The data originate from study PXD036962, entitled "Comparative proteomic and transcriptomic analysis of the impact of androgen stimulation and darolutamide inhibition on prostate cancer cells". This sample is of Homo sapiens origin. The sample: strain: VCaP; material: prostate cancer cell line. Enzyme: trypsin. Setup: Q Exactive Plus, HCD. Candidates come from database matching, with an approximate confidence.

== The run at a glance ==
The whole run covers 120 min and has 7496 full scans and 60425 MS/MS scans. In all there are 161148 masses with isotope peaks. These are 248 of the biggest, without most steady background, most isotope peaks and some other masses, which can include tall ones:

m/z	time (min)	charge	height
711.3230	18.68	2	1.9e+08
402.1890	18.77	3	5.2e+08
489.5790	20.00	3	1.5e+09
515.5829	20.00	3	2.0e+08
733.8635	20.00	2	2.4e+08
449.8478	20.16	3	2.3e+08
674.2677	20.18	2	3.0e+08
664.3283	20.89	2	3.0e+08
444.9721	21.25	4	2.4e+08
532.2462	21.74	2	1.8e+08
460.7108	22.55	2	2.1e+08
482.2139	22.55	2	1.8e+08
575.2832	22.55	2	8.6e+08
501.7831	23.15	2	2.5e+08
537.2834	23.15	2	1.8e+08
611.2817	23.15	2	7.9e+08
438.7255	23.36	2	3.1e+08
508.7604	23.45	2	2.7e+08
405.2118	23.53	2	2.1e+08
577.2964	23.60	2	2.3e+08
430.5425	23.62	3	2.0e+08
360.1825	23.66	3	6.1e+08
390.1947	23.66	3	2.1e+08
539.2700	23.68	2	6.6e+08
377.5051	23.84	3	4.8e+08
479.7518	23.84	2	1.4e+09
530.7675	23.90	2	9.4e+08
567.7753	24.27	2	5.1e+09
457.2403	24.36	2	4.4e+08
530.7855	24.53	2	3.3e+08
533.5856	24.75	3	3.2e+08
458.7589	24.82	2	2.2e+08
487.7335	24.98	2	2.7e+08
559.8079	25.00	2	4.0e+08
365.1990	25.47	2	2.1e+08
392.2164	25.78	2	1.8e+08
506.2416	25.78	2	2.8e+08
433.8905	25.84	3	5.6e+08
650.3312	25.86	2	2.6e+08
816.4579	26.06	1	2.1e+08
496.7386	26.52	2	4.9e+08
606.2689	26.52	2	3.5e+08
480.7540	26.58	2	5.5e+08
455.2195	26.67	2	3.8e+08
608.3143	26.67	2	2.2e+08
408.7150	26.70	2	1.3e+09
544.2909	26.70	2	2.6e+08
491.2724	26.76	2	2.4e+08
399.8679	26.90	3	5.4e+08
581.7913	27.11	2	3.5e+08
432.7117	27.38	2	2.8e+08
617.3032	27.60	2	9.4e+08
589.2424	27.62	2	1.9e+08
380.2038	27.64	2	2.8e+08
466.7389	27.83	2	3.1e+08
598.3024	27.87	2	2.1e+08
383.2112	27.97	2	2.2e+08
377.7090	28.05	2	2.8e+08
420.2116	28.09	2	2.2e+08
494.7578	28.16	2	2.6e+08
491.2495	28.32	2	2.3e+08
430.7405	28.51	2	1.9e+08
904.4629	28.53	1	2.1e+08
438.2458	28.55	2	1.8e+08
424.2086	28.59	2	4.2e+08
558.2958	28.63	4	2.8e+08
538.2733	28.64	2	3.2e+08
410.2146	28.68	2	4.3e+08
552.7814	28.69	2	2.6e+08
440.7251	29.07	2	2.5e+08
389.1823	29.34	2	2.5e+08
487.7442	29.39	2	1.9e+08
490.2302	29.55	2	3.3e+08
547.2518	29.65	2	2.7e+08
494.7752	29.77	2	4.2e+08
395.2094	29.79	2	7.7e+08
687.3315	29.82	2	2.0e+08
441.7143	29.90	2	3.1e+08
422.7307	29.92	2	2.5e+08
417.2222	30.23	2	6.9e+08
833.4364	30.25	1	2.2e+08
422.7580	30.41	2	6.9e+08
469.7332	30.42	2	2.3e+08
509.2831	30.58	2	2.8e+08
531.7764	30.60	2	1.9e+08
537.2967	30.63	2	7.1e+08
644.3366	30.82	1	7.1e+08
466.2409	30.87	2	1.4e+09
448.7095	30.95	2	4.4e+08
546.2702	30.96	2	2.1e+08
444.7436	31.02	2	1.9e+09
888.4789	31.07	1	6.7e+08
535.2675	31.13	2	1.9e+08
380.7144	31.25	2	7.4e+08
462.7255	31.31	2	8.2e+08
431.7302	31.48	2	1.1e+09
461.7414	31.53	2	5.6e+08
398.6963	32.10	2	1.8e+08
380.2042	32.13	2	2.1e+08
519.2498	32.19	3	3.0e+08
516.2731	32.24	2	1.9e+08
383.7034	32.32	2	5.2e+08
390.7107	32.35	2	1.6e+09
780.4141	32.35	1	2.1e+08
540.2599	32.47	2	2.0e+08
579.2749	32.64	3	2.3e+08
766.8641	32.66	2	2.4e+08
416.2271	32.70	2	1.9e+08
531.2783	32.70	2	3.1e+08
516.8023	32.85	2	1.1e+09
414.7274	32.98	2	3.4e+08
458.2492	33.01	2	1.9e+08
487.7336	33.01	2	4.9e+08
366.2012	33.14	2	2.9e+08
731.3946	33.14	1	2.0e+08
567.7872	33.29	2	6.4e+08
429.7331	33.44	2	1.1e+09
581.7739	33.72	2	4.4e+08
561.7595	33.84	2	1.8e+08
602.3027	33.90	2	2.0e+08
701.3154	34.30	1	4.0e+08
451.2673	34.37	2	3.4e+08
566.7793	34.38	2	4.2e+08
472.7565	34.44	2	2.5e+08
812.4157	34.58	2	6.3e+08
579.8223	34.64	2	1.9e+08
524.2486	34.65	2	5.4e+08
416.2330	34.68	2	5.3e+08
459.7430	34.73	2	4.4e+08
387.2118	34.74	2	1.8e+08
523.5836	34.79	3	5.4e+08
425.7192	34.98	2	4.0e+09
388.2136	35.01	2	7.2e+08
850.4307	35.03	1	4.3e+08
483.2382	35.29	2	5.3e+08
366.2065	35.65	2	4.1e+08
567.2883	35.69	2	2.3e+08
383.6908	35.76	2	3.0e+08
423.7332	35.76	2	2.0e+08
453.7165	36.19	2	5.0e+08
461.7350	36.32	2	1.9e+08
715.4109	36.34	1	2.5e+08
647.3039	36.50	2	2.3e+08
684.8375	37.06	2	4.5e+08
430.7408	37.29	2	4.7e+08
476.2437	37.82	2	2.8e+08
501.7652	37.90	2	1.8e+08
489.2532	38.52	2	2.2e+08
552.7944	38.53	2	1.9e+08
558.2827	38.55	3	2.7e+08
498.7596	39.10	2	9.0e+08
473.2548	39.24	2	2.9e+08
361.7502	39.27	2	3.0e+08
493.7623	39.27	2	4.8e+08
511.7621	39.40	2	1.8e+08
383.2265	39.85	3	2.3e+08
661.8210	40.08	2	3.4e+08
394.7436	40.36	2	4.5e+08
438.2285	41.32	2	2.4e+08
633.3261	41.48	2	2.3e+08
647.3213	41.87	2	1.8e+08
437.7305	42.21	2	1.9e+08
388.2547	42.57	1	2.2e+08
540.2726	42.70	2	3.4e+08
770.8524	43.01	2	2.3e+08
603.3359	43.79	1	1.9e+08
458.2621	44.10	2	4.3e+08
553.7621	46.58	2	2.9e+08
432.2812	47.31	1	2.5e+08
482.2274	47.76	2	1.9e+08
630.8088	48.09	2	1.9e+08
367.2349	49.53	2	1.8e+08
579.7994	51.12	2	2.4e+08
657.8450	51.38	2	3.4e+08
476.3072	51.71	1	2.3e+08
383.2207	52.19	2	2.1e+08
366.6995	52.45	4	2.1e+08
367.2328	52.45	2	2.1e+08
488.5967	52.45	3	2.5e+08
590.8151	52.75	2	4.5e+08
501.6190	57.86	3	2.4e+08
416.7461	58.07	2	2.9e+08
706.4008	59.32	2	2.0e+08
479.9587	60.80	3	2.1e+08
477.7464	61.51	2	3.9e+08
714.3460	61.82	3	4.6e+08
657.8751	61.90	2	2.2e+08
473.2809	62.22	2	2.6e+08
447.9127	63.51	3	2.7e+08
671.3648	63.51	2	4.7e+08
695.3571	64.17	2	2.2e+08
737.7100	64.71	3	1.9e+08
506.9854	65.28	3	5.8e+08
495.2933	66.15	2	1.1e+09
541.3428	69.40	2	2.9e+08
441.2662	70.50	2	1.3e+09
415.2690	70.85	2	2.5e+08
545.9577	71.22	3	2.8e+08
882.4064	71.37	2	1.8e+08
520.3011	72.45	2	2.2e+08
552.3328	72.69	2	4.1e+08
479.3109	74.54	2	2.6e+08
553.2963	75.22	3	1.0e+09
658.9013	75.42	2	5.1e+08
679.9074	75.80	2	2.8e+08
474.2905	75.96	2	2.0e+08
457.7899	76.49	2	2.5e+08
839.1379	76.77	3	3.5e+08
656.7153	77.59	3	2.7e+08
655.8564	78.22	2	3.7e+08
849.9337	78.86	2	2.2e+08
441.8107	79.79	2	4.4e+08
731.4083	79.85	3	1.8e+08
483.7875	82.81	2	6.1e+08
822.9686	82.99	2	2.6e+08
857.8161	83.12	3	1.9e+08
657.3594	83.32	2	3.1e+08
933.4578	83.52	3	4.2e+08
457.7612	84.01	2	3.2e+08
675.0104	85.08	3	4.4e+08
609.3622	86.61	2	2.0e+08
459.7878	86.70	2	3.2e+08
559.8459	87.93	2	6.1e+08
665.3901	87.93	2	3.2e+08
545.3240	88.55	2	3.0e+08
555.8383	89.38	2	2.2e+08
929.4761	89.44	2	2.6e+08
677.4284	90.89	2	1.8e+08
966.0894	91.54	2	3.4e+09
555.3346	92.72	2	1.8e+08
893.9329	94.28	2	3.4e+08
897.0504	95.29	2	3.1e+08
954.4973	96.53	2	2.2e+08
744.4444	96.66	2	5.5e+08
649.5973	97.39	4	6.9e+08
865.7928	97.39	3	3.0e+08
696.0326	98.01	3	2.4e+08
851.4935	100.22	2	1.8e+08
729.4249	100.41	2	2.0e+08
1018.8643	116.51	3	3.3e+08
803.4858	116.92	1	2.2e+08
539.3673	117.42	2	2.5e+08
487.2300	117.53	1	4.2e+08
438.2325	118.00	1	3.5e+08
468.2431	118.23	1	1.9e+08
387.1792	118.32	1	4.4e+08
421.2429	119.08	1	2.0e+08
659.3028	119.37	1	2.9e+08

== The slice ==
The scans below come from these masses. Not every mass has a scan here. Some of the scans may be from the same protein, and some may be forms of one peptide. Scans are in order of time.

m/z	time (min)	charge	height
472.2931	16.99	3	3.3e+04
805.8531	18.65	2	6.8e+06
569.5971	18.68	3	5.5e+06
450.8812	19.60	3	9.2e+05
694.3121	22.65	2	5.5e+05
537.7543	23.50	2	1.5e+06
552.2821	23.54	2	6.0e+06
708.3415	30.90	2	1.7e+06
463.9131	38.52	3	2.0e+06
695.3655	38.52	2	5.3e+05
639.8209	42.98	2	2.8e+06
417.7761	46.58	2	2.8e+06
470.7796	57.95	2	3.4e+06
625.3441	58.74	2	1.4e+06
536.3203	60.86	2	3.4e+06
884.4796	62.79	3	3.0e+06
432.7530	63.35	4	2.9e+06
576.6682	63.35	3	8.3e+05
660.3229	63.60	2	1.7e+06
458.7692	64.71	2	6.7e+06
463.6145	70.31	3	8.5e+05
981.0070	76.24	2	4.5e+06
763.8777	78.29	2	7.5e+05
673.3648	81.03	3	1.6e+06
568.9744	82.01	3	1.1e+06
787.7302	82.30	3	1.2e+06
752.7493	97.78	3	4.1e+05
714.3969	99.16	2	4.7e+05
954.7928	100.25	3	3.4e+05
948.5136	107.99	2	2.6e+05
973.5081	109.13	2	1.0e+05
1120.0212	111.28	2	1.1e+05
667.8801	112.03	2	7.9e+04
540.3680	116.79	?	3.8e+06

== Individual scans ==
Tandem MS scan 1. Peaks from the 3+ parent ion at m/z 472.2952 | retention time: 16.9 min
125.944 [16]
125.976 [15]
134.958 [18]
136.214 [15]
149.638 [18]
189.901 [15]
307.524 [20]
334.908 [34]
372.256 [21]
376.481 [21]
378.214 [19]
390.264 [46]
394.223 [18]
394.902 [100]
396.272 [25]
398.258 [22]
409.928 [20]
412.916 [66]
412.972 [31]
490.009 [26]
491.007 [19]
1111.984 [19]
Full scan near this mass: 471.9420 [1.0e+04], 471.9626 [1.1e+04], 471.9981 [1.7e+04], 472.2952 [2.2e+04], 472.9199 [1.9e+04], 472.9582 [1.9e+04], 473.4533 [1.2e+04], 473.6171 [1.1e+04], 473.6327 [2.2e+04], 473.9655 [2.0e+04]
Match: unassigned

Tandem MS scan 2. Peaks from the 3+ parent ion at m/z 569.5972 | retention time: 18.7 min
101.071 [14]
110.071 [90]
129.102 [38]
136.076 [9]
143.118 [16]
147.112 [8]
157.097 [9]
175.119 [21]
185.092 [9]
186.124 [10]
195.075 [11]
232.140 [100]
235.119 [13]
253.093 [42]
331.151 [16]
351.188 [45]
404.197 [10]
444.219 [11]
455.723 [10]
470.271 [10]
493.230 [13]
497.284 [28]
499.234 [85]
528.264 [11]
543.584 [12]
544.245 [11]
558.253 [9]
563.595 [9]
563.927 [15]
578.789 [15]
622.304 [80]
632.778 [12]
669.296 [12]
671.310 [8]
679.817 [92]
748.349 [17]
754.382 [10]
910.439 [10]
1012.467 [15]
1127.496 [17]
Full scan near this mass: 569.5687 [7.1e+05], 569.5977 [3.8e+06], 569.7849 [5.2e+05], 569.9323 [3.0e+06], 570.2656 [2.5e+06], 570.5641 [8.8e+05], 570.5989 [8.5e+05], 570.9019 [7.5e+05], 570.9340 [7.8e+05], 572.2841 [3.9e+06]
Match: NPHDSTGAPETRPDGR 90%
Peak labels: 175.119 [y1+]; 232.140 [y2+]; 444.219 [y4+]; 351.188 [y6++]; 528.264 [y10++]; 578.789 [y11++]; 622.304 [y12++]; 679.817 [y13++]; 748.349 [y14++]; 499.234 [y14+++]; 910.439 [y8-NH3+]; 455.723 [y8-NH3++]; 671.310 [y13-NH3++]; 195.075 [b2-NH3+]; 331.151 [b3-H2O+]; 563.595 [prec-H2O+++]; 563.927 [prec-NH3+++]; 235.119 [internal PH]; 253.093 [internal HD]; 110.071 [imm H]

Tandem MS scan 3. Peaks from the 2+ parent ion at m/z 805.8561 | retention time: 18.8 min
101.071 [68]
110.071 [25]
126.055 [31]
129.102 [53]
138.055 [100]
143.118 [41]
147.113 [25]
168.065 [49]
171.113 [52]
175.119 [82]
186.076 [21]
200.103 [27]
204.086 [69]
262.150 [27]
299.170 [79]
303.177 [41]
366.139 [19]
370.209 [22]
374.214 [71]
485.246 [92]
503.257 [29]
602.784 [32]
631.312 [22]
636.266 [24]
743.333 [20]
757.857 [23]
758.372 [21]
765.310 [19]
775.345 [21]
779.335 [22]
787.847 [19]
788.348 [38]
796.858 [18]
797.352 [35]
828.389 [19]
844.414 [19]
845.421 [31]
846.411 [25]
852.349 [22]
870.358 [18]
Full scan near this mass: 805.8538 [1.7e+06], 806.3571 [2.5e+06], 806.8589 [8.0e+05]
Match: unknown

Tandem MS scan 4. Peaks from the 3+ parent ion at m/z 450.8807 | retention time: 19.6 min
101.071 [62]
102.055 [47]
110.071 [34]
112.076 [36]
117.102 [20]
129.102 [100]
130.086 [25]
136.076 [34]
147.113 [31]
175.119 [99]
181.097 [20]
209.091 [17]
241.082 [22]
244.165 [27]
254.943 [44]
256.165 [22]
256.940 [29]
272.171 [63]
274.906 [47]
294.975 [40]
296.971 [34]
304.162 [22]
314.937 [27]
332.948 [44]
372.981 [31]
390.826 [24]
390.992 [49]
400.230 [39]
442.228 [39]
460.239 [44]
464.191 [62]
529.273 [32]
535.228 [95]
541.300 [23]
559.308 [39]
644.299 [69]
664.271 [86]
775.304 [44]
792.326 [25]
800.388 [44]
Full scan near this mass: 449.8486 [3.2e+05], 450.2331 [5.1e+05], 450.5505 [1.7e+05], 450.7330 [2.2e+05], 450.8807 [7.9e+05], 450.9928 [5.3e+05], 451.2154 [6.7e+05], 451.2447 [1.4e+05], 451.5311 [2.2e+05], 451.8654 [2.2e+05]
Match: KTETVQEAC[Carbamidomethyl]ER 99%
Peak labels: 175.119 [y1+]; 304.162 [y2+]; 464.191 [y3+]; 535.228 [y4+]; 664.271 [y5+]; 792.326 [y6+]; 460.239 [b4+]; 559.308 [b5+]; 775.304 [y6-NH3+]; 442.228 [b4-H2O+]; 541.300 [b5-H2O+]; 101.071 [imm Q]; 102.055 [imm E]

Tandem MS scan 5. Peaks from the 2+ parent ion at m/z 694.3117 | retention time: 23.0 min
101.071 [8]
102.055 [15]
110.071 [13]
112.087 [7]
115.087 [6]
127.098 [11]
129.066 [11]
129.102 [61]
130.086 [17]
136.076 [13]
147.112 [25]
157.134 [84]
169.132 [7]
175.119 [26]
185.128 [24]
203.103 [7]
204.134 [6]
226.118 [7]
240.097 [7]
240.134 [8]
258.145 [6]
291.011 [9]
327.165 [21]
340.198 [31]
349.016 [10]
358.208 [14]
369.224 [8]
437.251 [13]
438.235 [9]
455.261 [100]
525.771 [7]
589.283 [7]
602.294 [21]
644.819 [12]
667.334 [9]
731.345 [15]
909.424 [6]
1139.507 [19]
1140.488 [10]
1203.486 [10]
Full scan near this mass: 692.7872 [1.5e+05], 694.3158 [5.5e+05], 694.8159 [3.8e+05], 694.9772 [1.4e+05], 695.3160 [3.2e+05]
Match: AIDDNQEM[Oxidation]PPNK 99%
Peak labels: 147.112 [y1+]; 358.208 [y3+]; 455.261 [y4+]; 602.294 [y5+]; 1203.486 [y10+]; 185.128 [b2+]; 129.102 [y1-H2O+]; 130.086 [y1-NH3+]; 340.198 [y3-H2O+]; 437.251 [y4-H2O+]; 438.235 [y4-NH3+]; 157.134 [a2+]; 101.071 [imm Q]; 102.055 [imm E]

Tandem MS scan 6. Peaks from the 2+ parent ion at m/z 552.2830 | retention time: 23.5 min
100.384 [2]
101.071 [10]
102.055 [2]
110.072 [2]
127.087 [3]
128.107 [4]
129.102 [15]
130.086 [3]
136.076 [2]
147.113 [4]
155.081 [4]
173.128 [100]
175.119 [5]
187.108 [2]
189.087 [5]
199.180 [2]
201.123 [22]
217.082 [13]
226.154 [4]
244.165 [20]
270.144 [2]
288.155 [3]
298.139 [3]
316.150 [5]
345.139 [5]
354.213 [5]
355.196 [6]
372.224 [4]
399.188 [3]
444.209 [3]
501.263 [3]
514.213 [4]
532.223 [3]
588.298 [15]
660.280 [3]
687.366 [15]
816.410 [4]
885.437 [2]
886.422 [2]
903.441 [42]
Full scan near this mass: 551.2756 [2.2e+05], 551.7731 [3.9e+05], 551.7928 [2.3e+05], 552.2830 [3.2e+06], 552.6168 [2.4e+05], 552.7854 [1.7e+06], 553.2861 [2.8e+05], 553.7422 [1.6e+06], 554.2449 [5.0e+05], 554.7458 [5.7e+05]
Match: TVSEVSEQPK 99%
Peak labels: 147.113 [y1+]; 244.165 [y2+]; 372.224 [y3+]; 501.263 [y4+]; 588.298 [y5+]; 687.366 [y6+]; 816.410 [y7+]; 903.441 [y8+]; 201.123 [b2+]; 288.155 [b3+]; 129.102 [y1-H2O+]; 130.086 [y1-NH3+]; 226.154 [y2-H2O+]; 354.213 [y3-H2O+]; 355.196 [y3-NH3+]; 885.437 [y8-H2O+]; 886.422 [y8-NH3+]; 270.144 [b3-H2O+]; 399.188 [b4-H2O+]; 173.128 [a2+]; 187.108 [internal VS]; 189.087 [internal SE-CO]; 217.082 [internal SE]; 298.139 [internal VSE-H2O]; 316.150 [internal VSE]; 345.139 [internal SEQ]; 444.209 [internal VSEQ]; 101.071 [imm Q]; 102.055 [imm E]

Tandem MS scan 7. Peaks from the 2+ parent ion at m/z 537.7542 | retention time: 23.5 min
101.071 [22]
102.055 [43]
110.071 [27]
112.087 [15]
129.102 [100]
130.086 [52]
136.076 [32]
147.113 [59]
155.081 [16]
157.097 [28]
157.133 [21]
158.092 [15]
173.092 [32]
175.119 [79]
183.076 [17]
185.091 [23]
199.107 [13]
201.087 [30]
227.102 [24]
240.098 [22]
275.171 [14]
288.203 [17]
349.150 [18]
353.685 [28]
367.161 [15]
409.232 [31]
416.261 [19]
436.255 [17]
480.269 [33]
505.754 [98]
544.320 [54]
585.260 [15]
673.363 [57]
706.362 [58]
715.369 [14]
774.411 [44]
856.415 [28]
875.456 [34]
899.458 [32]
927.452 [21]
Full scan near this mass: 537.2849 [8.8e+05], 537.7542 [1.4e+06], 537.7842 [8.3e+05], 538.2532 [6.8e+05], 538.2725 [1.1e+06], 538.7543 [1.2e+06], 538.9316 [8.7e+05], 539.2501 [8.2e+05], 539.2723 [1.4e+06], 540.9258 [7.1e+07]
Match: [Gln->pyro-Glu]-QGAEPEAPHR 98%
Peak labels: 175.119 [y1+]; 409.232 [y3+]; 480.269 [y4+]; 706.362 [y6+]; 353.685 [y6++]; 240.098 [b3+]; 158.092 [y1-NH3+]; 101.071 [imm Q]; 102.055 [imm E]; 110.071 [imm H]; 112.087 [imm R-NH3]
Looks chimeric with: SDRPELTGAK [z=2] - 147.113 [y1+]; 275.171 [y3+]; 585.260 [b5+]; 856.415 [b8+]; 927.452 [b9+]

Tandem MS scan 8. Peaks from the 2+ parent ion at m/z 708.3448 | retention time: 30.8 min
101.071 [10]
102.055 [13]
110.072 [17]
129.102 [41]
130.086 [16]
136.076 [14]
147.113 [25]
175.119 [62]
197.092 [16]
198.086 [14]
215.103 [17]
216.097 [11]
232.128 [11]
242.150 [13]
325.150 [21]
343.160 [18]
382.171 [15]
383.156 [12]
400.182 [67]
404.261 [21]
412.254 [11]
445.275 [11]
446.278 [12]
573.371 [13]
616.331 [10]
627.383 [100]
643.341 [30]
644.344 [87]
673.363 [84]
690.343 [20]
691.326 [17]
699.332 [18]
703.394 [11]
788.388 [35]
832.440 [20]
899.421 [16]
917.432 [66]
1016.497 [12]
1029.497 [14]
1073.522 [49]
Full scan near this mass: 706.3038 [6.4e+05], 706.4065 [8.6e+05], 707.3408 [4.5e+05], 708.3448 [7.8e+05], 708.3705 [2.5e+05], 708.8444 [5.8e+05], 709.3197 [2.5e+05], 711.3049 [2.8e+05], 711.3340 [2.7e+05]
Match: [Formyl]-VSQGVEDGPDTKR 85%
Peak labels: 175.119 [y1+]; 404.261 [y3+]; 673.363 [y6+]; 788.388 [y7+]; 917.432 [y8+]; 1016.497 [y9+]; 1073.522 [y10+]; 215.103 [b2+]; 343.160 [b3+]; 400.182 [b4+]; 899.421 [y8-H2O+]; 197.092 [b2-H2O+]; 325.150 [b3-H2O+]; 382.171 [b4-H2O+]; 383.156 [b4-NH3+]; 699.332 [prec-H2O++]; 198.086 [internal SQ-H2O]; 216.097 [internal SQ]; 101.071 [imm Q]; 102.055 [imm E]

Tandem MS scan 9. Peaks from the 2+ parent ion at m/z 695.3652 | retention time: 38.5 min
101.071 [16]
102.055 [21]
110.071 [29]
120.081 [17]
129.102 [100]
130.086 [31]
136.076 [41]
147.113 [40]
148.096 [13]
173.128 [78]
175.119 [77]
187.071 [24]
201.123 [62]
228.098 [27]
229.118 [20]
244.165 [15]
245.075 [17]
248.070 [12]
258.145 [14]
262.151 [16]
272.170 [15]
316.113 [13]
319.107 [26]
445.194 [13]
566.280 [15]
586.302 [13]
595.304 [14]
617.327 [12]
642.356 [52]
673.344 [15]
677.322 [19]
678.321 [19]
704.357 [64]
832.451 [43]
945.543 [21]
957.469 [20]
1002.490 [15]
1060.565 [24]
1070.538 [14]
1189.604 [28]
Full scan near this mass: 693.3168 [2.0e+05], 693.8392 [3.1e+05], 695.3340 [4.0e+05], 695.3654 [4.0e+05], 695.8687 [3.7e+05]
Match: TVEDLKSEELAR 99%
Peak labels: 175.119 [y1+]; 617.327 [y5+]; 704.357 [y6+]; 832.451 [y7+]; 945.543 [y8+]; 1060.565 [y9+]; 1189.604 [y10+]; 595.304 [y10++]; 201.123 [b2+]; 445.194 [b4+]; 586.302 [y10-H2O++]; 173.128 [a2+]; 102.055 [imm E]

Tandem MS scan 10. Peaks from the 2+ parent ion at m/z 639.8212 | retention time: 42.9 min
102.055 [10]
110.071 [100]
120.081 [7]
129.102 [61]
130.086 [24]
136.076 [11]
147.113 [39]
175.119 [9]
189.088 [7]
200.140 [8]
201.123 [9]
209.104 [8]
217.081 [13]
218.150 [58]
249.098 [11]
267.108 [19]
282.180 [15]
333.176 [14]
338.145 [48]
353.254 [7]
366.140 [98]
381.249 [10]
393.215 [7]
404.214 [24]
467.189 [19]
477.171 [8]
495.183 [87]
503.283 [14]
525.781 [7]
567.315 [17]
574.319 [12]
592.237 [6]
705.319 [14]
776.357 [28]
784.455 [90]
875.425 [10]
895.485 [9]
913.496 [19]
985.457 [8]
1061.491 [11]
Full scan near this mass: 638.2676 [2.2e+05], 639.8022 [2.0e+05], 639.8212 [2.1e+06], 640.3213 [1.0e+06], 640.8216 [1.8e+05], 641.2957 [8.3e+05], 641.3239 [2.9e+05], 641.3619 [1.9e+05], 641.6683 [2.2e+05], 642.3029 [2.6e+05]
Match: [Formyl]-EAHEPLAVADAK 90%
Peak labels: 147.113 [y1+]; 218.150 [y2+]; 333.176 [y3+]; 404.214 [y4+]; 503.283 [y5+]; 574.319 [y6+]; 784.455 [y8+]; 913.496 [y9+]; 525.781 [y10++]; 366.140 [b3+]; 495.183 [b4+]; 592.237 [b5+]; 705.319 [b6+]; 776.357 [b7+]; 875.425 [b8+]; 1061.491 [b10+]; 129.102 [y1-H2O+]; 130.086 [y1-NH3+]; 200.140 [y2-H2O+]; 201.123 [y2-NH3+]; 895.485 [y9-H2O+]; 477.171 [b4-H2O+]; 338.145 [a3+]; 467.189 [a4+]; 209.104 [internal AH]; 249.098 [internal HE-H2O]; 267.108 [internal HE]; 282.180 [internal PLA]; 381.249 [internal PLAV]; 567.315 [internal PLAVAD]; 102.055 [imm E]; 110.071 [imm H]

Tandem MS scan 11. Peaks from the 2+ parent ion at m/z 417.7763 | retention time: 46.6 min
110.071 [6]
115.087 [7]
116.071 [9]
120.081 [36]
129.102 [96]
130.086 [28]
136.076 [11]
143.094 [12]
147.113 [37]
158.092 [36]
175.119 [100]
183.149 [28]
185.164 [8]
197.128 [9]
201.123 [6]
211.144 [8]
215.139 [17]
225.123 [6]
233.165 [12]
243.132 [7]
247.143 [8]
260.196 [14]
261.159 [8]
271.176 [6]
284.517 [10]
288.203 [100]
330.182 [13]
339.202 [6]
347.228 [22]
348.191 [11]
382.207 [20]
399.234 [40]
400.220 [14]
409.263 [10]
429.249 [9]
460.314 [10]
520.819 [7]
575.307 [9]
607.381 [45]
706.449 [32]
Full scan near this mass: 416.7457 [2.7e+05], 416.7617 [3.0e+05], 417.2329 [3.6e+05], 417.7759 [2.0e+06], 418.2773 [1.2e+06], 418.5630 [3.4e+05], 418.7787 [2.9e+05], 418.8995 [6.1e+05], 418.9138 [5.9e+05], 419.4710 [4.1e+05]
Match: KVFLSIK 99%
Peak labels: 147.113 [y1+]; 260.196 [y2+]; 347.228 [y3+]; 460.314 [y4+]; 607.381 [y5+]; 706.449 [y6+]; 129.102 [y1-H2O+]; 130.086 [y1-NH3+]; 211.144 [b2-NH3+]; 409.263 [prec-NH3++]; 330.182 [internal FLS-H2O]; 348.191 [internal FLS]; 120.081 [imm F]

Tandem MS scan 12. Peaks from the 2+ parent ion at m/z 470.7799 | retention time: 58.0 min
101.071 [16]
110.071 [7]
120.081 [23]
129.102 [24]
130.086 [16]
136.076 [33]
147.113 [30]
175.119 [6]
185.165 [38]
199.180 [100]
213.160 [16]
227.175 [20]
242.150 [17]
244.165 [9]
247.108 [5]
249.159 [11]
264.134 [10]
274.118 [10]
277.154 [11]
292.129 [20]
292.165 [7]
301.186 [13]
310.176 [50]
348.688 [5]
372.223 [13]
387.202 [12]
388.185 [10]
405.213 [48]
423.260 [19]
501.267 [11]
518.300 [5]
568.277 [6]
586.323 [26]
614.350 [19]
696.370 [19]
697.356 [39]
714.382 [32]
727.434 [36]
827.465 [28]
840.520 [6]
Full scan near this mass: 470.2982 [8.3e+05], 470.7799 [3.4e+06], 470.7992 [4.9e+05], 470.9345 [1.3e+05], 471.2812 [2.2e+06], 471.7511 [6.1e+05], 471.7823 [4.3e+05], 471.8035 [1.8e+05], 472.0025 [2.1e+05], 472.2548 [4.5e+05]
Match: LLQYLYK 99%
Peak labels: 147.113 [y1+]; 310.176 [y2+]; 423.260 [y3+]; 586.323 [y4+]; 714.382 [y5+]; 827.465 [y6+]; 227.175 [b2+]; 518.300 [b4+]; 129.102 [y1-H2O+]; 130.086 [y1-NH3+]; 292.165 [y2-H2O+]; 697.356 [y5-NH3+]; 501.267 [b4-NH3+]; 614.350 [b5-NH3+]; 199.180 [a2+]; 242.150 [internal LQ]; 249.159 [internal YL-CO]; 264.134 [internal QY-CO]; 277.154 [internal YL]; 292.129 [internal QY]; 405.213 [internal LQY]; 568.277 [internal QYLY]; 101.071 [imm Q]; 136.076 [imm Y]

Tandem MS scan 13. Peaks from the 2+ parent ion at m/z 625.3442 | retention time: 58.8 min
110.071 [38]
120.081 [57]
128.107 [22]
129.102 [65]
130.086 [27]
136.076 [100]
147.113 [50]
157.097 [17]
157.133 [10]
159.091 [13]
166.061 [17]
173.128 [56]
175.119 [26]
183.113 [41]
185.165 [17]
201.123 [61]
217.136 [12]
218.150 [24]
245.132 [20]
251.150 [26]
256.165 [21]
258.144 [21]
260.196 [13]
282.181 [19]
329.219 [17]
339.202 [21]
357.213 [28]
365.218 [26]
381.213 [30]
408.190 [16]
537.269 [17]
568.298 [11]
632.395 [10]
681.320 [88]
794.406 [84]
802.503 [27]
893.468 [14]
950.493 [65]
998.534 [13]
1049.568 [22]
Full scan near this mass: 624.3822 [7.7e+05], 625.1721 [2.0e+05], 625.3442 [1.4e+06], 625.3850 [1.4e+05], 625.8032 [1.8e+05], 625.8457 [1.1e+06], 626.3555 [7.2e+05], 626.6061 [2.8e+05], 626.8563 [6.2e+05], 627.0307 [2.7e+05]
Match: VTVGVIGSGDFAK 99%
Peak labels: 147.113 [y1+]; 218.150 [y2+]; 365.218 [y3+]; 537.269 [y5+]; 681.320 [y7+]; 794.406 [y8+]; 893.468 [y9+]; 950.493 [y10+]; 1049.568 [y11+]; 201.123 [b2+]; 357.213 [b4+]; 129.102 [y1-H2O+]; 130.086 [y1-NH3+]; 183.113 [b2-H2O+]; 282.181 [b3-H2O+]; 339.202 [b4-H2O+]; 173.128 [a2+]; 329.219 [a4+]; 157.097 [internal VG]; 256.165 [internal VGV]; 258.144 [internal TVG]; 120.081 [imm F]

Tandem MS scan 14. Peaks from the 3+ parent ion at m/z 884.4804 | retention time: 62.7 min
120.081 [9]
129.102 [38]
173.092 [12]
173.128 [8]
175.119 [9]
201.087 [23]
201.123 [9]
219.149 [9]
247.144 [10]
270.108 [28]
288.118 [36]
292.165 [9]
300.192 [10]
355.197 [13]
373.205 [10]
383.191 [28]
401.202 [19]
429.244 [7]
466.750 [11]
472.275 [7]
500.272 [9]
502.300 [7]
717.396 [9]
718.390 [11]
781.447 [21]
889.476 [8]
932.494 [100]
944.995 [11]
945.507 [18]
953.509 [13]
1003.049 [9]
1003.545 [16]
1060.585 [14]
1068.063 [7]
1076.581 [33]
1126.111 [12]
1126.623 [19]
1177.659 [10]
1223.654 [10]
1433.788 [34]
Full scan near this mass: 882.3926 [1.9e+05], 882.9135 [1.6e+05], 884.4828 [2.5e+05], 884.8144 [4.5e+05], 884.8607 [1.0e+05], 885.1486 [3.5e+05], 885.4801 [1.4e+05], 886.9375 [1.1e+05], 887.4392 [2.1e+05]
Match: IAPAEAPDAKVRMVIITGPPEAQ[Deamidated]FK isolated at M+1 30% / IAPAEAPDAKVRMVIITGPPEAQFK isolated at M+2 25%
The 1 Da shift has two readings: isotope or deamidation.
Peak labels, assuming the first: 129.102 [y1-H2O+]; 1076.581 [y20-NH3++]; 120.081 [imm F]

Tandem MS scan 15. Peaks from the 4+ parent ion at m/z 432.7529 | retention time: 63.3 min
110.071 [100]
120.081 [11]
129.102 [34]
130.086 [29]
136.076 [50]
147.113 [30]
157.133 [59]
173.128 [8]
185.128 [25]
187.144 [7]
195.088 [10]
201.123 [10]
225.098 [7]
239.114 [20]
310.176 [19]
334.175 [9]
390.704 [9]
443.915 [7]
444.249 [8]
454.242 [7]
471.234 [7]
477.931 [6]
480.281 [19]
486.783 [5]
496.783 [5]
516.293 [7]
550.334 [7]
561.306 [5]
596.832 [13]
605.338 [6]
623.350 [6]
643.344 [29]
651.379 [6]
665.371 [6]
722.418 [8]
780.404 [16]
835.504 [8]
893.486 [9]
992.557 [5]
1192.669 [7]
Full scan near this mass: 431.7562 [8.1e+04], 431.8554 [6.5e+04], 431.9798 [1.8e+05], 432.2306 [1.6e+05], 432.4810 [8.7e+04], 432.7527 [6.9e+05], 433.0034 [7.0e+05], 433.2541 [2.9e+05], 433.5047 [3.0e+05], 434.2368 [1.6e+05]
Match: LALTHSLVLHYGLYK 99%
Peak labels: 147.113 [y1+]; 310.176 [y2+]; 480.281 [y4+]; 643.344 [y5+]; 780.404 [y6+]; 390.704 [y6++]; 893.486 [y7+]; 992.557 [y8+]; 496.783 [y8++]; 1192.669 [y10+]; 665.371 [y11++]; 443.915 [y11+++]; 185.128 [b2+]; 623.350 [b6+]; 835.504 [b8+]; 129.102 [y1-H2O+]; 130.086 [y1-NH3+]; 605.338 [b6-H2O+]; 157.133 [a2+]; 173.128 [internal SL-CO]; 201.123 [internal SL]; 225.098 [internal HS]; 239.114 [internal TH]; 334.175 [internal YGL]; 471.234 [internal LHYG]; 110.071 [imm H]; 136.076 [imm Y]; 444.249 [y11+++ M+1]

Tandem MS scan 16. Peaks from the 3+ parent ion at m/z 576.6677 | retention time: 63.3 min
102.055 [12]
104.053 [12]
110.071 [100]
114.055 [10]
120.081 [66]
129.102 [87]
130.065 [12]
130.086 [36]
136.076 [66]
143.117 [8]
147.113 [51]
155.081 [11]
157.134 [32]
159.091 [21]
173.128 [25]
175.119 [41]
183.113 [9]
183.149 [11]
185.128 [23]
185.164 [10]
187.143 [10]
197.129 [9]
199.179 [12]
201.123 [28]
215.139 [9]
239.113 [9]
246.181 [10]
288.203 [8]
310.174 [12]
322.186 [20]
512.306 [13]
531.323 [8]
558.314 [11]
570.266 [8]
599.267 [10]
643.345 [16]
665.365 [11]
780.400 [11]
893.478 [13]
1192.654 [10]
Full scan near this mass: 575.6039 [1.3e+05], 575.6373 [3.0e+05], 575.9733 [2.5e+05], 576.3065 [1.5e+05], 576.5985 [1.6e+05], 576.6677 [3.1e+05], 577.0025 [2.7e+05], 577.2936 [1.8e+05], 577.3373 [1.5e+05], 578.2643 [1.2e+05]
Same neutral mass as scan 15, in a different charge state and at about the same time. The peaks in common include that scan's b2+, y1+, y2+, y5+, y6+, y7+, y10+ and y11++.
Match: LALTHSLVLHYGLYK 99%
Peak labels: 147.113 [y1+]; 310.174 [y2+]; 643.345 [y5+]; 780.400 [y6+]; 893.478 [y7+]; 1192.654 [y10+]; 665.365 [y11++]; 185.128 [b2+]; 129.102 [y1-H2O+]; 130.086 [y1-NH3+]; 157.134 [a2+]; 173.128 [internal SL-CO]; 183.113 [internal SL-H2O]; 187.143 [internal LT-CO]; 197.129 [internal LT-H2O]; 201.123 [internal SL]; 215.139 [internal LT]; 239.113 [internal TH]; 110.071 [imm H]; 136.076 [imm Y]

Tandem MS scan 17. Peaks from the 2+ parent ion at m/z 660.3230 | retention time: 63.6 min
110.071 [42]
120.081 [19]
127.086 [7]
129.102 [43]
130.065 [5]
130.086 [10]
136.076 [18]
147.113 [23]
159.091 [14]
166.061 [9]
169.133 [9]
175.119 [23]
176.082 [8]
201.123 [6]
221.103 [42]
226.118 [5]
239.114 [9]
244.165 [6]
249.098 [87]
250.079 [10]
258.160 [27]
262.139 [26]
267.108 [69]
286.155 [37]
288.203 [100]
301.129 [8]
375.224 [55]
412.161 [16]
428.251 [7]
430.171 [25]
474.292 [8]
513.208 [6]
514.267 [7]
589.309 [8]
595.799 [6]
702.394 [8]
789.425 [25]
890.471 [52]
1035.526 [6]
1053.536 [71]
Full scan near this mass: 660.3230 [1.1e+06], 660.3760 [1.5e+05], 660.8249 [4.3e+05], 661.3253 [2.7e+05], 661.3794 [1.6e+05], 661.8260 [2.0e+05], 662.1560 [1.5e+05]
Match: EHYTSLWDLR 99%
Peak labels: 175.119 [y1+]; 288.203 [y2+]; 589.309 [y4+]; 702.394 [y5+]; 789.425 [y6+]; 890.471 [y7+]; 1053.536 [y8+]; 595.799 [y9++]; 267.108 [b2+]; 430.171 [b3+]; 1035.526 [y8-H2O+]; 249.098 [b2-H2O+]; 412.161 [b3-H2O+]; 513.208 [b4-H2O+]; 239.114 [a2+]; 201.123 [internal SL]; 301.129 [internal HY]; 110.071 [imm H]; 136.076 [imm Y]; 159.091 [imm W]

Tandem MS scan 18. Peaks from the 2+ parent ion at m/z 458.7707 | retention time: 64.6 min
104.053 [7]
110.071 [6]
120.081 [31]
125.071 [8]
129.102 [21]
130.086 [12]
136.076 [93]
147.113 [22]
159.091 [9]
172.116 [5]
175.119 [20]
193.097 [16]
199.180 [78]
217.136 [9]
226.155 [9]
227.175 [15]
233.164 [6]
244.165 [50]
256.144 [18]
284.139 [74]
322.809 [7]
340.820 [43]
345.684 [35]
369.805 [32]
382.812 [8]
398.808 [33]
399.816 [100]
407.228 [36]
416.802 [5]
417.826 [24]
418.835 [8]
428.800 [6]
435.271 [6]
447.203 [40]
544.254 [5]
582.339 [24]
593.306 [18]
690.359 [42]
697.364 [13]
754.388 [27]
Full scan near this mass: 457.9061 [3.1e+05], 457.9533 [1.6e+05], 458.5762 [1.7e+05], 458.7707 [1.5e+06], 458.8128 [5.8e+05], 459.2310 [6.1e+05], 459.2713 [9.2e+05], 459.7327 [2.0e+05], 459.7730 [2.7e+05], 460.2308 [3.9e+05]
Match: ILPWYPK 99%
Peak labels: 147.113 [y1+]; 244.165 [y2+]; 407.228 [y3+]; 593.306 [y4+]; 690.359 [y5+]; 345.684 [y5++]; 227.175 [b2+]; 129.102 [y1-H2O+]; 130.086 [y1-NH3+]; 226.155 [y2-H2O+]; 199.180 [a2+]; 256.144 [internal PW-CO]; 284.139 [internal PW]; 447.203 [internal PWY]; 544.254 [internal PWYP]; 136.076 [imm Y]; 159.091 [imm W]

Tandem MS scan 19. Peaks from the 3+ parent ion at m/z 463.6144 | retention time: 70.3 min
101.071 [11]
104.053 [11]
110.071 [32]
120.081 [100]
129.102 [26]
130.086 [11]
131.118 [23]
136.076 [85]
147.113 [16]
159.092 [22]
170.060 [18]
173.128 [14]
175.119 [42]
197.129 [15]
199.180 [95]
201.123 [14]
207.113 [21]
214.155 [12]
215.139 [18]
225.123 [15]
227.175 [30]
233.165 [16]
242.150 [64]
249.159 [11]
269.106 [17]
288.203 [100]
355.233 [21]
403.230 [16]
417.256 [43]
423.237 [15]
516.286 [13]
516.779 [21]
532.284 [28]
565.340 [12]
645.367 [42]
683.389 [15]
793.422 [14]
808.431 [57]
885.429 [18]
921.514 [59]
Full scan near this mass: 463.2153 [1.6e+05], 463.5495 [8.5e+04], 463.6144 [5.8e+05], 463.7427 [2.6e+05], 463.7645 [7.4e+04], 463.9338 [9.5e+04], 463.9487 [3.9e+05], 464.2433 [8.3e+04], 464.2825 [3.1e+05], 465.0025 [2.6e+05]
Match: LLLQLYLDNRK 99%
Peak labels: 147.113 [y1+]; 417.256 [y3+]; 532.284 [y4+]; 645.367 [y5+]; 808.431 [y6+]; 921.514 [y7+]; 227.175 [b2+]; 129.102 [y1-H2O+]; 130.086 [y1-NH3+]; 516.286 [y8-H2O++]; 516.779 [y8-NH3++]; 199.180 [a2+]; 214.155 [internal LQ-CO]; 242.150 [internal LQ]; 355.233 [internal LLQ]; 101.071 [imm Q]; 136.076 [imm Y]

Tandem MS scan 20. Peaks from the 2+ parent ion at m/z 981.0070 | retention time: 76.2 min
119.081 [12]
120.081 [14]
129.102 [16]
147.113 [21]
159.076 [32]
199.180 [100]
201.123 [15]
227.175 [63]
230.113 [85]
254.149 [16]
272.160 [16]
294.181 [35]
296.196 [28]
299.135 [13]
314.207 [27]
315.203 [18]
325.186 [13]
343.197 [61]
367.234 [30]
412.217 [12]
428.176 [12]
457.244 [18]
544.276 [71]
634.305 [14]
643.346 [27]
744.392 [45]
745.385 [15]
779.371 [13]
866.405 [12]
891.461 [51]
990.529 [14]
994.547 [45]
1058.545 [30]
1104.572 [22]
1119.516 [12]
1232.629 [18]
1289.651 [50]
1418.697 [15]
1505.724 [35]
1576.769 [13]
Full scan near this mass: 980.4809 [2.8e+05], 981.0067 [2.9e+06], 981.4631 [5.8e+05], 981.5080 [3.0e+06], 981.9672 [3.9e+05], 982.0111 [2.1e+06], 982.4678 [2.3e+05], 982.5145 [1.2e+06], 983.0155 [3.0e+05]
Match: IISAASEGGANVFTVSYFK 99%
Peak labels: 147.113 [y1+]; 294.181 [y2+]; 457.244 [y3+]; 544.276 [y4+]; 643.346 [y5+]; 744.392 [y6+]; 891.461 [y7+]; 990.529 [y8+]; 1104.572 [y9+]; 1232.629 [y11+]; 1289.651 [y12+]; 1418.697 [y13+]; 1505.724 [y14+]; 1576.769 [y15+]; 227.175 [b2+]; 314.207 [b3+]; 129.102 [y1-H2O+]; 296.196 [b3-H2O+]; 367.234 [b4-H2O+]; 199.180 [a2+]; 159.076 [internal SA]; 201.123 [internal IS]; 230.113 [internal SAA]; 254.149 [internal ISA-H2O]; 272.160 [internal ISA]; 343.197 [internal ISAA]; 120.081 [imm F]

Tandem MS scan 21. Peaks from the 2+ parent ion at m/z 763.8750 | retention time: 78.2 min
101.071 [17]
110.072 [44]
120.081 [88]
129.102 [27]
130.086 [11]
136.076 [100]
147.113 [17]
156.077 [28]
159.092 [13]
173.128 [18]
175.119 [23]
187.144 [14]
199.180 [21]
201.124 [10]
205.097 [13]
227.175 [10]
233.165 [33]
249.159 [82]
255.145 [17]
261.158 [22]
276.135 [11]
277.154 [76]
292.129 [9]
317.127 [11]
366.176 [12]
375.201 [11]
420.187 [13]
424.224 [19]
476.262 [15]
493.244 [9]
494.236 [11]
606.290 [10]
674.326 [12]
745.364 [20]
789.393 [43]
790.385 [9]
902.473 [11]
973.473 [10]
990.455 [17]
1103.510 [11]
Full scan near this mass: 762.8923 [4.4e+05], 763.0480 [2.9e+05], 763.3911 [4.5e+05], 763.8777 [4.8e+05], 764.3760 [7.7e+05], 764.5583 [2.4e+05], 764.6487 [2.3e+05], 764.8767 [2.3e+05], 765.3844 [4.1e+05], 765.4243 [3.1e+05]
Match: YLFLNMAYQQVH 99%
Peak labels: 156.077 [y1+]; 255.145 [y2+]; 674.326 [y5+]; 745.364 [y6+]; 990.455 [y8+]; 277.154 [b2+]; 424.224 [b3+]; 366.176 [y3-NH3+]; 494.236 [y4-NH3+]; 249.159 [a2+]; 233.165 [internal LF-CO]; 261.158 [internal LF]; 292.129 [internal YQ]; 317.127 [internal NMA]; 375.201 [internal FLN]; 420.187 [internal YQQ]; 101.071 [imm Q]; 110.072 [imm H]; 120.081 [imm F]; 136.076 [imm Y]

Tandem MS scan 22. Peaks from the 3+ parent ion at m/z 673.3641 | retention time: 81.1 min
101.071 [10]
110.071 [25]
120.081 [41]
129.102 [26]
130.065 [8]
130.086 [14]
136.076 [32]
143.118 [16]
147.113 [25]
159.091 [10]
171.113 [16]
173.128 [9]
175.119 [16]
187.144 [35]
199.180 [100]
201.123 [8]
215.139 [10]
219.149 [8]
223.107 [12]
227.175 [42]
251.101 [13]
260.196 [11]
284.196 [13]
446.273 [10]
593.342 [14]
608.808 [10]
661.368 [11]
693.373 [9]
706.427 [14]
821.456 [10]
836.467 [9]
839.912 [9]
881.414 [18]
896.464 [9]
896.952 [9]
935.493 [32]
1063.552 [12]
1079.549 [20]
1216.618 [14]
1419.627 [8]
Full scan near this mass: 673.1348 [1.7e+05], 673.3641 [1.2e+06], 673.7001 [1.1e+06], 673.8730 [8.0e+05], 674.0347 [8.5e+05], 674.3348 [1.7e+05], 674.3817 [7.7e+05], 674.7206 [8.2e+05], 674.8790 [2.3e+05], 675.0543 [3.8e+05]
Match: LLLGIYEHGYGNWELIK 99%
Peak labels: 147.113 [y1+]; 260.196 [y2+]; 187.144 [y3++]; 1079.549 [y9+]; 608.808 [y10++]; 839.912 [y14++]; 227.175 [b2+]; 129.102 [y1-H2O+]; 130.086 [y1-NH3+]; 199.180 [a2+]; 110.071 [imm H]; 136.076 [imm Y]; 159.091 [imm W]
Looks chimeric with: LGLQNDLFSLAR [z=2] - 171.113 [b2+]; 175.119 [y1+]; 284.196 [b3+]; 446.273 [y4+]; 593.342 [y5+]; 706.427 [y6+]; 935.493 [y8+]; 1063.552 [y9+]

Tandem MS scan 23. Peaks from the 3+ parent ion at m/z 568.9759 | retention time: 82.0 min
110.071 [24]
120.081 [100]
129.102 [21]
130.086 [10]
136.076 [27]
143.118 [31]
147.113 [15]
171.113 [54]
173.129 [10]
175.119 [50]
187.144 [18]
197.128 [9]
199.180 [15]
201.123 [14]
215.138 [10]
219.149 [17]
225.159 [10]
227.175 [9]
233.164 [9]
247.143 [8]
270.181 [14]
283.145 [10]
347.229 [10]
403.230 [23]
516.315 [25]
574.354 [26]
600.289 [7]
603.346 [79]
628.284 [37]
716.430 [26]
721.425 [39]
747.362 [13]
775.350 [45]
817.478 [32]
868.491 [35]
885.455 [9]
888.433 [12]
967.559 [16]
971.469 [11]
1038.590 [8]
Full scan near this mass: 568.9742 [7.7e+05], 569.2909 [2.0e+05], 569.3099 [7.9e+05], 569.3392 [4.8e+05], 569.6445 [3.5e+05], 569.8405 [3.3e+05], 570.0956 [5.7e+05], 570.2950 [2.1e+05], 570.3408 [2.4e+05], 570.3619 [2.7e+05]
Match: AAHGYGAFLTLSILDR 99%
Peak labels: 175.119 [y1+]; 403.230 [y3+]; 516.315 [y4+]; 603.346 [y5+]; 716.430 [y6+]; 817.478 [y7+]; 628.284 [b7+]; 775.350 [b8+]; 888.433 [b9+]; 971.469 [b10-H2O+]; 600.289 [a7+]; 747.362 [a8+]; 173.129 [internal LS-CO]; 187.144 [internal LT-CO]; 197.128 [internal LT-H2O]; 199.180 [internal IL-CO]; 201.123 [internal LS]; 215.138 [internal LT]; 227.175 [internal IL]; 110.071 [imm H]; 120.081 [imm F]; 136.076 [imm Y]

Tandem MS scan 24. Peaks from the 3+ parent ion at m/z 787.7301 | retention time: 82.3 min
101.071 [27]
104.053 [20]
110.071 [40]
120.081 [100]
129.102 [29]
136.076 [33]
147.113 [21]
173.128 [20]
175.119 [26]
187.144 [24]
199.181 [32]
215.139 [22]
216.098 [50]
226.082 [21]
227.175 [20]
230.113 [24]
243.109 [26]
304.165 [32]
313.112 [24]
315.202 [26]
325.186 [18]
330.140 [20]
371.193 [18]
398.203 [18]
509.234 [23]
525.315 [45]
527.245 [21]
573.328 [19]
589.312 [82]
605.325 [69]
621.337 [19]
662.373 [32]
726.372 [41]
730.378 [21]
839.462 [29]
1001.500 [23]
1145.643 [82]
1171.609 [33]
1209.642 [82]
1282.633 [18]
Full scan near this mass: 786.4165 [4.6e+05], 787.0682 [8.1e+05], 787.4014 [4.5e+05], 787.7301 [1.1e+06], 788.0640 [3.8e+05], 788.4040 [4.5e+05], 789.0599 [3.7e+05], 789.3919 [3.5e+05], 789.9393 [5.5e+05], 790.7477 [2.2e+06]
Match: QNSLTQ[Deamidated]FMSIPSSVIHPAM[Oxidation]VR isolated at M+1 60% / QNSLTQFMSIPSSVIHPAM[Oxidation]VR isolated at M+2 25%
The 1 Da shift has two readings: isotope or deamidation.
Peak labels, assuming the first: 175.119 [y1+]; 589.312 [y5+]; 726.372 [y6+]; 839.462 [y7+]; 1209.642 [y11+]; 605.325 [y11++]; 243.109 [b2+]; 330.140 [b3+]; 525.315 [y5-CH4SO+]; 662.373 [y6-CH4SO+]; 1145.643 [y11-CH4SO+]; 573.328 [y11-CH4SO++]; 226.082 [b2-NH3+]; 313.112 [b3-NH3+]; 527.245 [b5-NH3+]; 101.071 [a1+]; 187.144 [internal LT-CO]; 215.139 [internal LT]; 371.193 [internal PSSV]; 621.337 [internal PSSVIH]; 104.053 [imm M]; 110.071 [imm H]; 120.081 [imm F]

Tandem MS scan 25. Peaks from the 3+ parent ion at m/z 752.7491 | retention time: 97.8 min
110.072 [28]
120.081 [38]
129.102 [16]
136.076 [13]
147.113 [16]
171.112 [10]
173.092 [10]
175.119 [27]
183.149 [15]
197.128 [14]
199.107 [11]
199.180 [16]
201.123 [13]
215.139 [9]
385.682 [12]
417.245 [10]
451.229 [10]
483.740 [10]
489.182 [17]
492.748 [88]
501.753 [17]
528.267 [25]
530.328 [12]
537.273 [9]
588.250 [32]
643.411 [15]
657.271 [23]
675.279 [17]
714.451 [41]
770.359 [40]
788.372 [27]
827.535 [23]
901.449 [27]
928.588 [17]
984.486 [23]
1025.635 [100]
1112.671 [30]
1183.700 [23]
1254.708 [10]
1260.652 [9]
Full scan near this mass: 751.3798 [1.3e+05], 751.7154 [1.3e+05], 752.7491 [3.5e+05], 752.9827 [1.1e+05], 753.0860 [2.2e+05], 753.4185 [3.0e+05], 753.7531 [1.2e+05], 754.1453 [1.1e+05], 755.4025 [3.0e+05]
Match: [Formyl]-HDHAVSLLTAASPTIALLLER 80%
Peak labels: 175.119 [y1+]; 417.245 [y3+]; 530.328 [y4+]; 643.411 [y5+]; 714.451 [y6+]; 827.535 [y7+]; 928.588 [y8+]; 1025.635 [y9+]; 1112.671 [y10+]; 1183.700 [y11+]; 489.182 [b4+]; 588.250 [b5+]; 675.279 [b6+]; 788.372 [b7+]; 901.449 [b8+]; 451.229 [b8++]; 501.753 [b9++]; 537.273 [b10++]; 657.271 [b6-H2O+]; 770.359 [b7-H2O+]; 385.682 [b7-H2O++]; 984.486 [b9-H2O+]; 492.748 [b9-H2O++]; 528.267 [b10-H2O++]; 171.112 [internal AV]; 173.092 [internal TA]; 197.128 [internal LT-H2O]; 199.107 [internal PT]; 201.123 [internal SL]; 215.139 [internal LT]; 110.072 [imm H]

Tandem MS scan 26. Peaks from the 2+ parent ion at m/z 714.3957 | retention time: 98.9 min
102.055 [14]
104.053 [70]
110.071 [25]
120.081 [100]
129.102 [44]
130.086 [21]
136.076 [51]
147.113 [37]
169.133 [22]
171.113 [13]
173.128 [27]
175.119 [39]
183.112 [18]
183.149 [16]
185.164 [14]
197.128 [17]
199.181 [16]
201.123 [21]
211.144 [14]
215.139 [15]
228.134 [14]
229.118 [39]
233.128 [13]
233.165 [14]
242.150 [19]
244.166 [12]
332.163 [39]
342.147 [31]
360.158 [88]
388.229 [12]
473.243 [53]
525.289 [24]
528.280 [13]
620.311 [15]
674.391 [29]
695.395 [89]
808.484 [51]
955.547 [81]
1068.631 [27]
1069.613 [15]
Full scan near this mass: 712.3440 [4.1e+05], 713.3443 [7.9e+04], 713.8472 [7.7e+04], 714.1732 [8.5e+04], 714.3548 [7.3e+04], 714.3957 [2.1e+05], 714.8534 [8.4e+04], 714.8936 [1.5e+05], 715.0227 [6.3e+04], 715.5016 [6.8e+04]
Match: [Formyl]-VTMLFLGLHNVR 80%
Peak labels: 175.119 [y1+]; 388.229 [y3+]; 525.289 [y4+]; 695.395 [y6+]; 808.484 [y7+]; 955.547 [y8+]; 1068.631 [y9+]; 229.118 [b2+]; 360.158 [b3+]; 473.243 [b4+]; 620.311 [b5+]; 342.147 [b3-H2O+]; 201.123 [a2+]; 332.163 [a3+]; 171.113 [internal LG]; 104.053 [imm M]; 110.071 [imm H]; 120.081 [imm F]

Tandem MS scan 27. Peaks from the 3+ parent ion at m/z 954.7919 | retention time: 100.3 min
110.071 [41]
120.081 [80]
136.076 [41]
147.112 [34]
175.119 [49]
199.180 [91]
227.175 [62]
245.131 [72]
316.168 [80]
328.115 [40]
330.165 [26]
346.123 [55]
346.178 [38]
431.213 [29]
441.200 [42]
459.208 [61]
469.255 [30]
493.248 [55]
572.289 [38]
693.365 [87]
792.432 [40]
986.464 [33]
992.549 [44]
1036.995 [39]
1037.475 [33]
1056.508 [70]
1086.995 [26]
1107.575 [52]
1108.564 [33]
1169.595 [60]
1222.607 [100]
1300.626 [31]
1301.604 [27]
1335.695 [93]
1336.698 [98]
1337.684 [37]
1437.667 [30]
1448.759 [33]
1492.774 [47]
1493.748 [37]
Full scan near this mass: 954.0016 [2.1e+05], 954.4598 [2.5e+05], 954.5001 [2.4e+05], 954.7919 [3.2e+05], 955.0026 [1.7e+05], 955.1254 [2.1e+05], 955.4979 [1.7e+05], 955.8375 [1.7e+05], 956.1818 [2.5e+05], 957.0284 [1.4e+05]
Match: LLTNM[Oxidation]TVTN[Deamidated]EYQHMLANSISDFFR 55% / LLTNM[Oxidation]TVTNEYQHMLANSISDFFR isolated at M+1 15% / LLTNM[Oxidation]TVTNEYQ[Deamidated]HMLANSISDFFR 15%
Peak labels, assuming the first: 175.119 [y1+]; 469.255 [y3+]; 493.248 [y8++]; 1056.508 [y9+]; 1169.595 [y10+]; 1300.626 [y11+]; 1437.667 [y12+]; 1037.475 [y17++]; 1086.995 [y18++]; 227.175 [b2+]; 199.180 [a2+]; 316.168 [internal MLA]; 328.115 [internal TN[Deamidated]E-H2O]; 346.123 [internal TN[Deamidated]E]; 110.071 [imm H]; 120.081 [imm F]; 136.076 [imm Y]

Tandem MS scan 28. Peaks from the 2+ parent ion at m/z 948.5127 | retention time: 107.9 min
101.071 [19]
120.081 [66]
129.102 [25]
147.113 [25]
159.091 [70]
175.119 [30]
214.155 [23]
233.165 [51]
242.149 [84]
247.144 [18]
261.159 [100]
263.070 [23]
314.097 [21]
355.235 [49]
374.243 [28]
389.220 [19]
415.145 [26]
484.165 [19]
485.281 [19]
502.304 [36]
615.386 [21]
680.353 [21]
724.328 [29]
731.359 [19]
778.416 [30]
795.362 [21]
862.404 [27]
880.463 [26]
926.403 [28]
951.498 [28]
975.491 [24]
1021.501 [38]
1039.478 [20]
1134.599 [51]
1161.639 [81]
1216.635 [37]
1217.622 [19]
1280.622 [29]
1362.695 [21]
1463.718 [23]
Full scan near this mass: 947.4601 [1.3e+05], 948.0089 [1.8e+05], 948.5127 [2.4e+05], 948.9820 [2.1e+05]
Match: no peptide assigned

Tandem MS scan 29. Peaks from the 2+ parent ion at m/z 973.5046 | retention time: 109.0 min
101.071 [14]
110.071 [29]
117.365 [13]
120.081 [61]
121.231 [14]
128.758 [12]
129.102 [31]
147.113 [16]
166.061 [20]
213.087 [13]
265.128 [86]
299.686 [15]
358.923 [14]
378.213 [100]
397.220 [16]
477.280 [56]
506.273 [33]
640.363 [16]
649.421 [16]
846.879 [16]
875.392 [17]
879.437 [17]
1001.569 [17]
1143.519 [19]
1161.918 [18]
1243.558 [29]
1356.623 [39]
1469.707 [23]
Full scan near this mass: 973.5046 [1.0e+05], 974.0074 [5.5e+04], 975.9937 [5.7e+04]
Match: [Formyl]-HVLVILTDMSSYAEALR 40%
Peak labels: 1243.558 [y11+]; 166.061 [b1+]; 265.128 [b2+]; 378.213 [b3+]; 477.280 [b4+]; 110.071 [imm H]

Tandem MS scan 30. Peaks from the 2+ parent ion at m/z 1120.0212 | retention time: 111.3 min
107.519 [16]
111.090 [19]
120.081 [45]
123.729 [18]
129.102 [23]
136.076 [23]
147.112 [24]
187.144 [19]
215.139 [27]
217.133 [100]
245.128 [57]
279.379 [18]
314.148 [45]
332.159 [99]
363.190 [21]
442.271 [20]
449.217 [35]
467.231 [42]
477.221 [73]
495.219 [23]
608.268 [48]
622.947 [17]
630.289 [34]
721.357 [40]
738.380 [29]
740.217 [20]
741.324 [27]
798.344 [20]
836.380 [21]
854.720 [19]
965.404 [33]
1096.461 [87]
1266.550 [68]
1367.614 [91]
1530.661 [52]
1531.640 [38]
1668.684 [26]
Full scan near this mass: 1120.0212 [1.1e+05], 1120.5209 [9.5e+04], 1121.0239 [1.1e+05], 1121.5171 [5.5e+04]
Match: ITPFSYYTGIMEDIMNSEK 99%
Peak labels: 147.112 [y1+]; 363.190 [y3+]; 608.268 [y5+]; 721.357 [y6+]; 836.380 [y7+]; 1096.461 [y9+]; 1266.550 [y11+]; 1367.614 [y12+]; 1530.661 [y13+]; 215.139 [b2+]; 129.102 [y1-H2O+]; 187.144 [a2+]; 217.133 [internal PF-CO]; 245.128 [internal PF]; 314.148 [internal PFS-H2O]; 332.159 [internal PFS]; 495.219 [internal PFSY]; 120.081 [imm F]; 136.076 [imm Y]

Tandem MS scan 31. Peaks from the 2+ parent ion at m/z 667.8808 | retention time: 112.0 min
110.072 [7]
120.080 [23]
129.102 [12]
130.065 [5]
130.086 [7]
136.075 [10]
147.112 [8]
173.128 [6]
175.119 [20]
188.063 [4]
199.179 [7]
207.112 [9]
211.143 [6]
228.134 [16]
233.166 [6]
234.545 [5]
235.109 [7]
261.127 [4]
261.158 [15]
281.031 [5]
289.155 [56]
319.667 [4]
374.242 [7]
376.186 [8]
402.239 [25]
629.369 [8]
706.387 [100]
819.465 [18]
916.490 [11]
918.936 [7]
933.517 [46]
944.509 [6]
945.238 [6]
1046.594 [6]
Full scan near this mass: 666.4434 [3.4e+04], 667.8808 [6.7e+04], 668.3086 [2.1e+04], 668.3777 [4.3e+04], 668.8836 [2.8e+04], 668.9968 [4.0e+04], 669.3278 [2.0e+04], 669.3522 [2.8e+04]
Match: [Formyl]-FILNLPTFSVR 85%
Peak labels: 175.119 [y1+]; 706.387 [y6+]; 819.465 [y7+]; 933.517 [y8+]; 1046.594 [y9+]; 289.155 [b2+]; 402.239 [b3+]; 629.369 [b5+]; 916.490 [y8-NH3+]; 261.158 [a2+]; 374.242 [a3+]; 207.112 [internal FS-CO]; 211.143 [internal LP]; 228.134 [internal LN]; 235.109 [internal FS]; 120.080 [imm F]

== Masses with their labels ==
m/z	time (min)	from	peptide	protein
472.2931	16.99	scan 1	no label	-
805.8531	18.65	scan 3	no label	-
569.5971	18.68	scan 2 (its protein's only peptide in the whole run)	NPHDSTGAPETRPDGR	SDHAF1 (rests on one peptide)
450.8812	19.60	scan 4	KTETVQEAC[Carbamidomethyl]ER	DFFA
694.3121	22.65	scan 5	AIDDNQEM[Oxidation]PPNK	THOC2
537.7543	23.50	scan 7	[Gln->pyro-Glu]-QGAEPEAPHR	SHROOM2
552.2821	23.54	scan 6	TVSEVSEQPK	GPATCH8
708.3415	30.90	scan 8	[Formyl]-VSQGVEDGPDTKR	SAE1
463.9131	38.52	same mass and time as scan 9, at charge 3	TVEDLKSEELAR	SHROOM2
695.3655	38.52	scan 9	TVEDLKSEELAR	SHROOM2
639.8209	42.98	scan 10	[Formyl]-EAHEPLAVADAK	NOP58
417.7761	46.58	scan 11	KVFLSIK	PES1
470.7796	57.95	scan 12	LLQYLYK	HSPA13
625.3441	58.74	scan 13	VTVGVIGSGDFAK	STEAP2
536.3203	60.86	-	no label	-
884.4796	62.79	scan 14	IAPAEAPDAKVRMVIITGPPEAQ[Deamidated]FK isolated at M+1 (only a guess)	IGF2BP3, if the peptide is right
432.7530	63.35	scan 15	LALTHSLVLHYGLYK	HDAC3
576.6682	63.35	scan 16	LALTHSLVLHYGLYK	HDAC3
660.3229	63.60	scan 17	EHYTSLWDLR	STEAP2
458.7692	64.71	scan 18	ILPWYPK	THOC2
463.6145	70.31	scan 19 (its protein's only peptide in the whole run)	LLLQLYLDNRK	COMMD2 (rests on one peptide)
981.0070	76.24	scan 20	IISAASEGGANVFTVSYFK	DARS1
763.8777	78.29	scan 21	YLFLNMAYQQVH	STEAP2
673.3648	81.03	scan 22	LLLGIYEHGYGNWELIK	CHD2
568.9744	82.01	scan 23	AAHGYGAFLTLSILDR	PSMB2
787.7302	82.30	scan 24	QNSLTQ[Deamidated]FMSIPSSVIHPAM[Oxidation]VR isolated at M+1 (uncertain)	EIF2B4
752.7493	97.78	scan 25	[Formyl]-HDHAVSLLTAASPTIALLLER (uncertain)	SCRIB, if the peptide is right
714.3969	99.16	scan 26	[Formyl]-VTMLFLGLHNVR (uncertain)	DARS1, if the peptide is right
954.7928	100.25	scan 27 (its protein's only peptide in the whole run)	LLTNM[Oxidation]TVTN[Deamidated]EYQHMLANSISDFFR (modification uncertain)	ARMCX3 (rests on one peptide)
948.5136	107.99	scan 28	no label	-
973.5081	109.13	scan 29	[Formyl]-HVLVILTDMSSYAEALR (only a guess)	ATP6V1B2 (or a close relative), if the peptide is right
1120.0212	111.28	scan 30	ITPFSYYTGIMEDIMNSEK	FAM91A1
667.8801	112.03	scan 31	[Formyl]-FILNLPTFSVR	PSMB2
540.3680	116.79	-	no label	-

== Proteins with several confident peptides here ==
- Scans 5 and 18: 2 peptides of THO complex subunit 2 (THOC2, Q8NI27). These scans cover residues 912-923 and 1130-1136 of its 1593 residues.
- Scans 7 and 9: 2 peptides of Protein Shroom2 (SHROOM2, Q13796). These scans cover residues 1266-1275 and 1310-1321 of its 1616 residues.
- Scans 13, 17 and 21: 3 peptides of Metalloreductase STEAP2 (STEAP2, Q8NFT2). These scans cover residues 31-43, 96-105 and 331-342 of its 490 residues.
- Scans 23 and 31: 2 peptides of Proteasome subunit beta type-2 (PSMB2, P49721). These scans cover residues 130-145 and 171-181 of its 201 residues.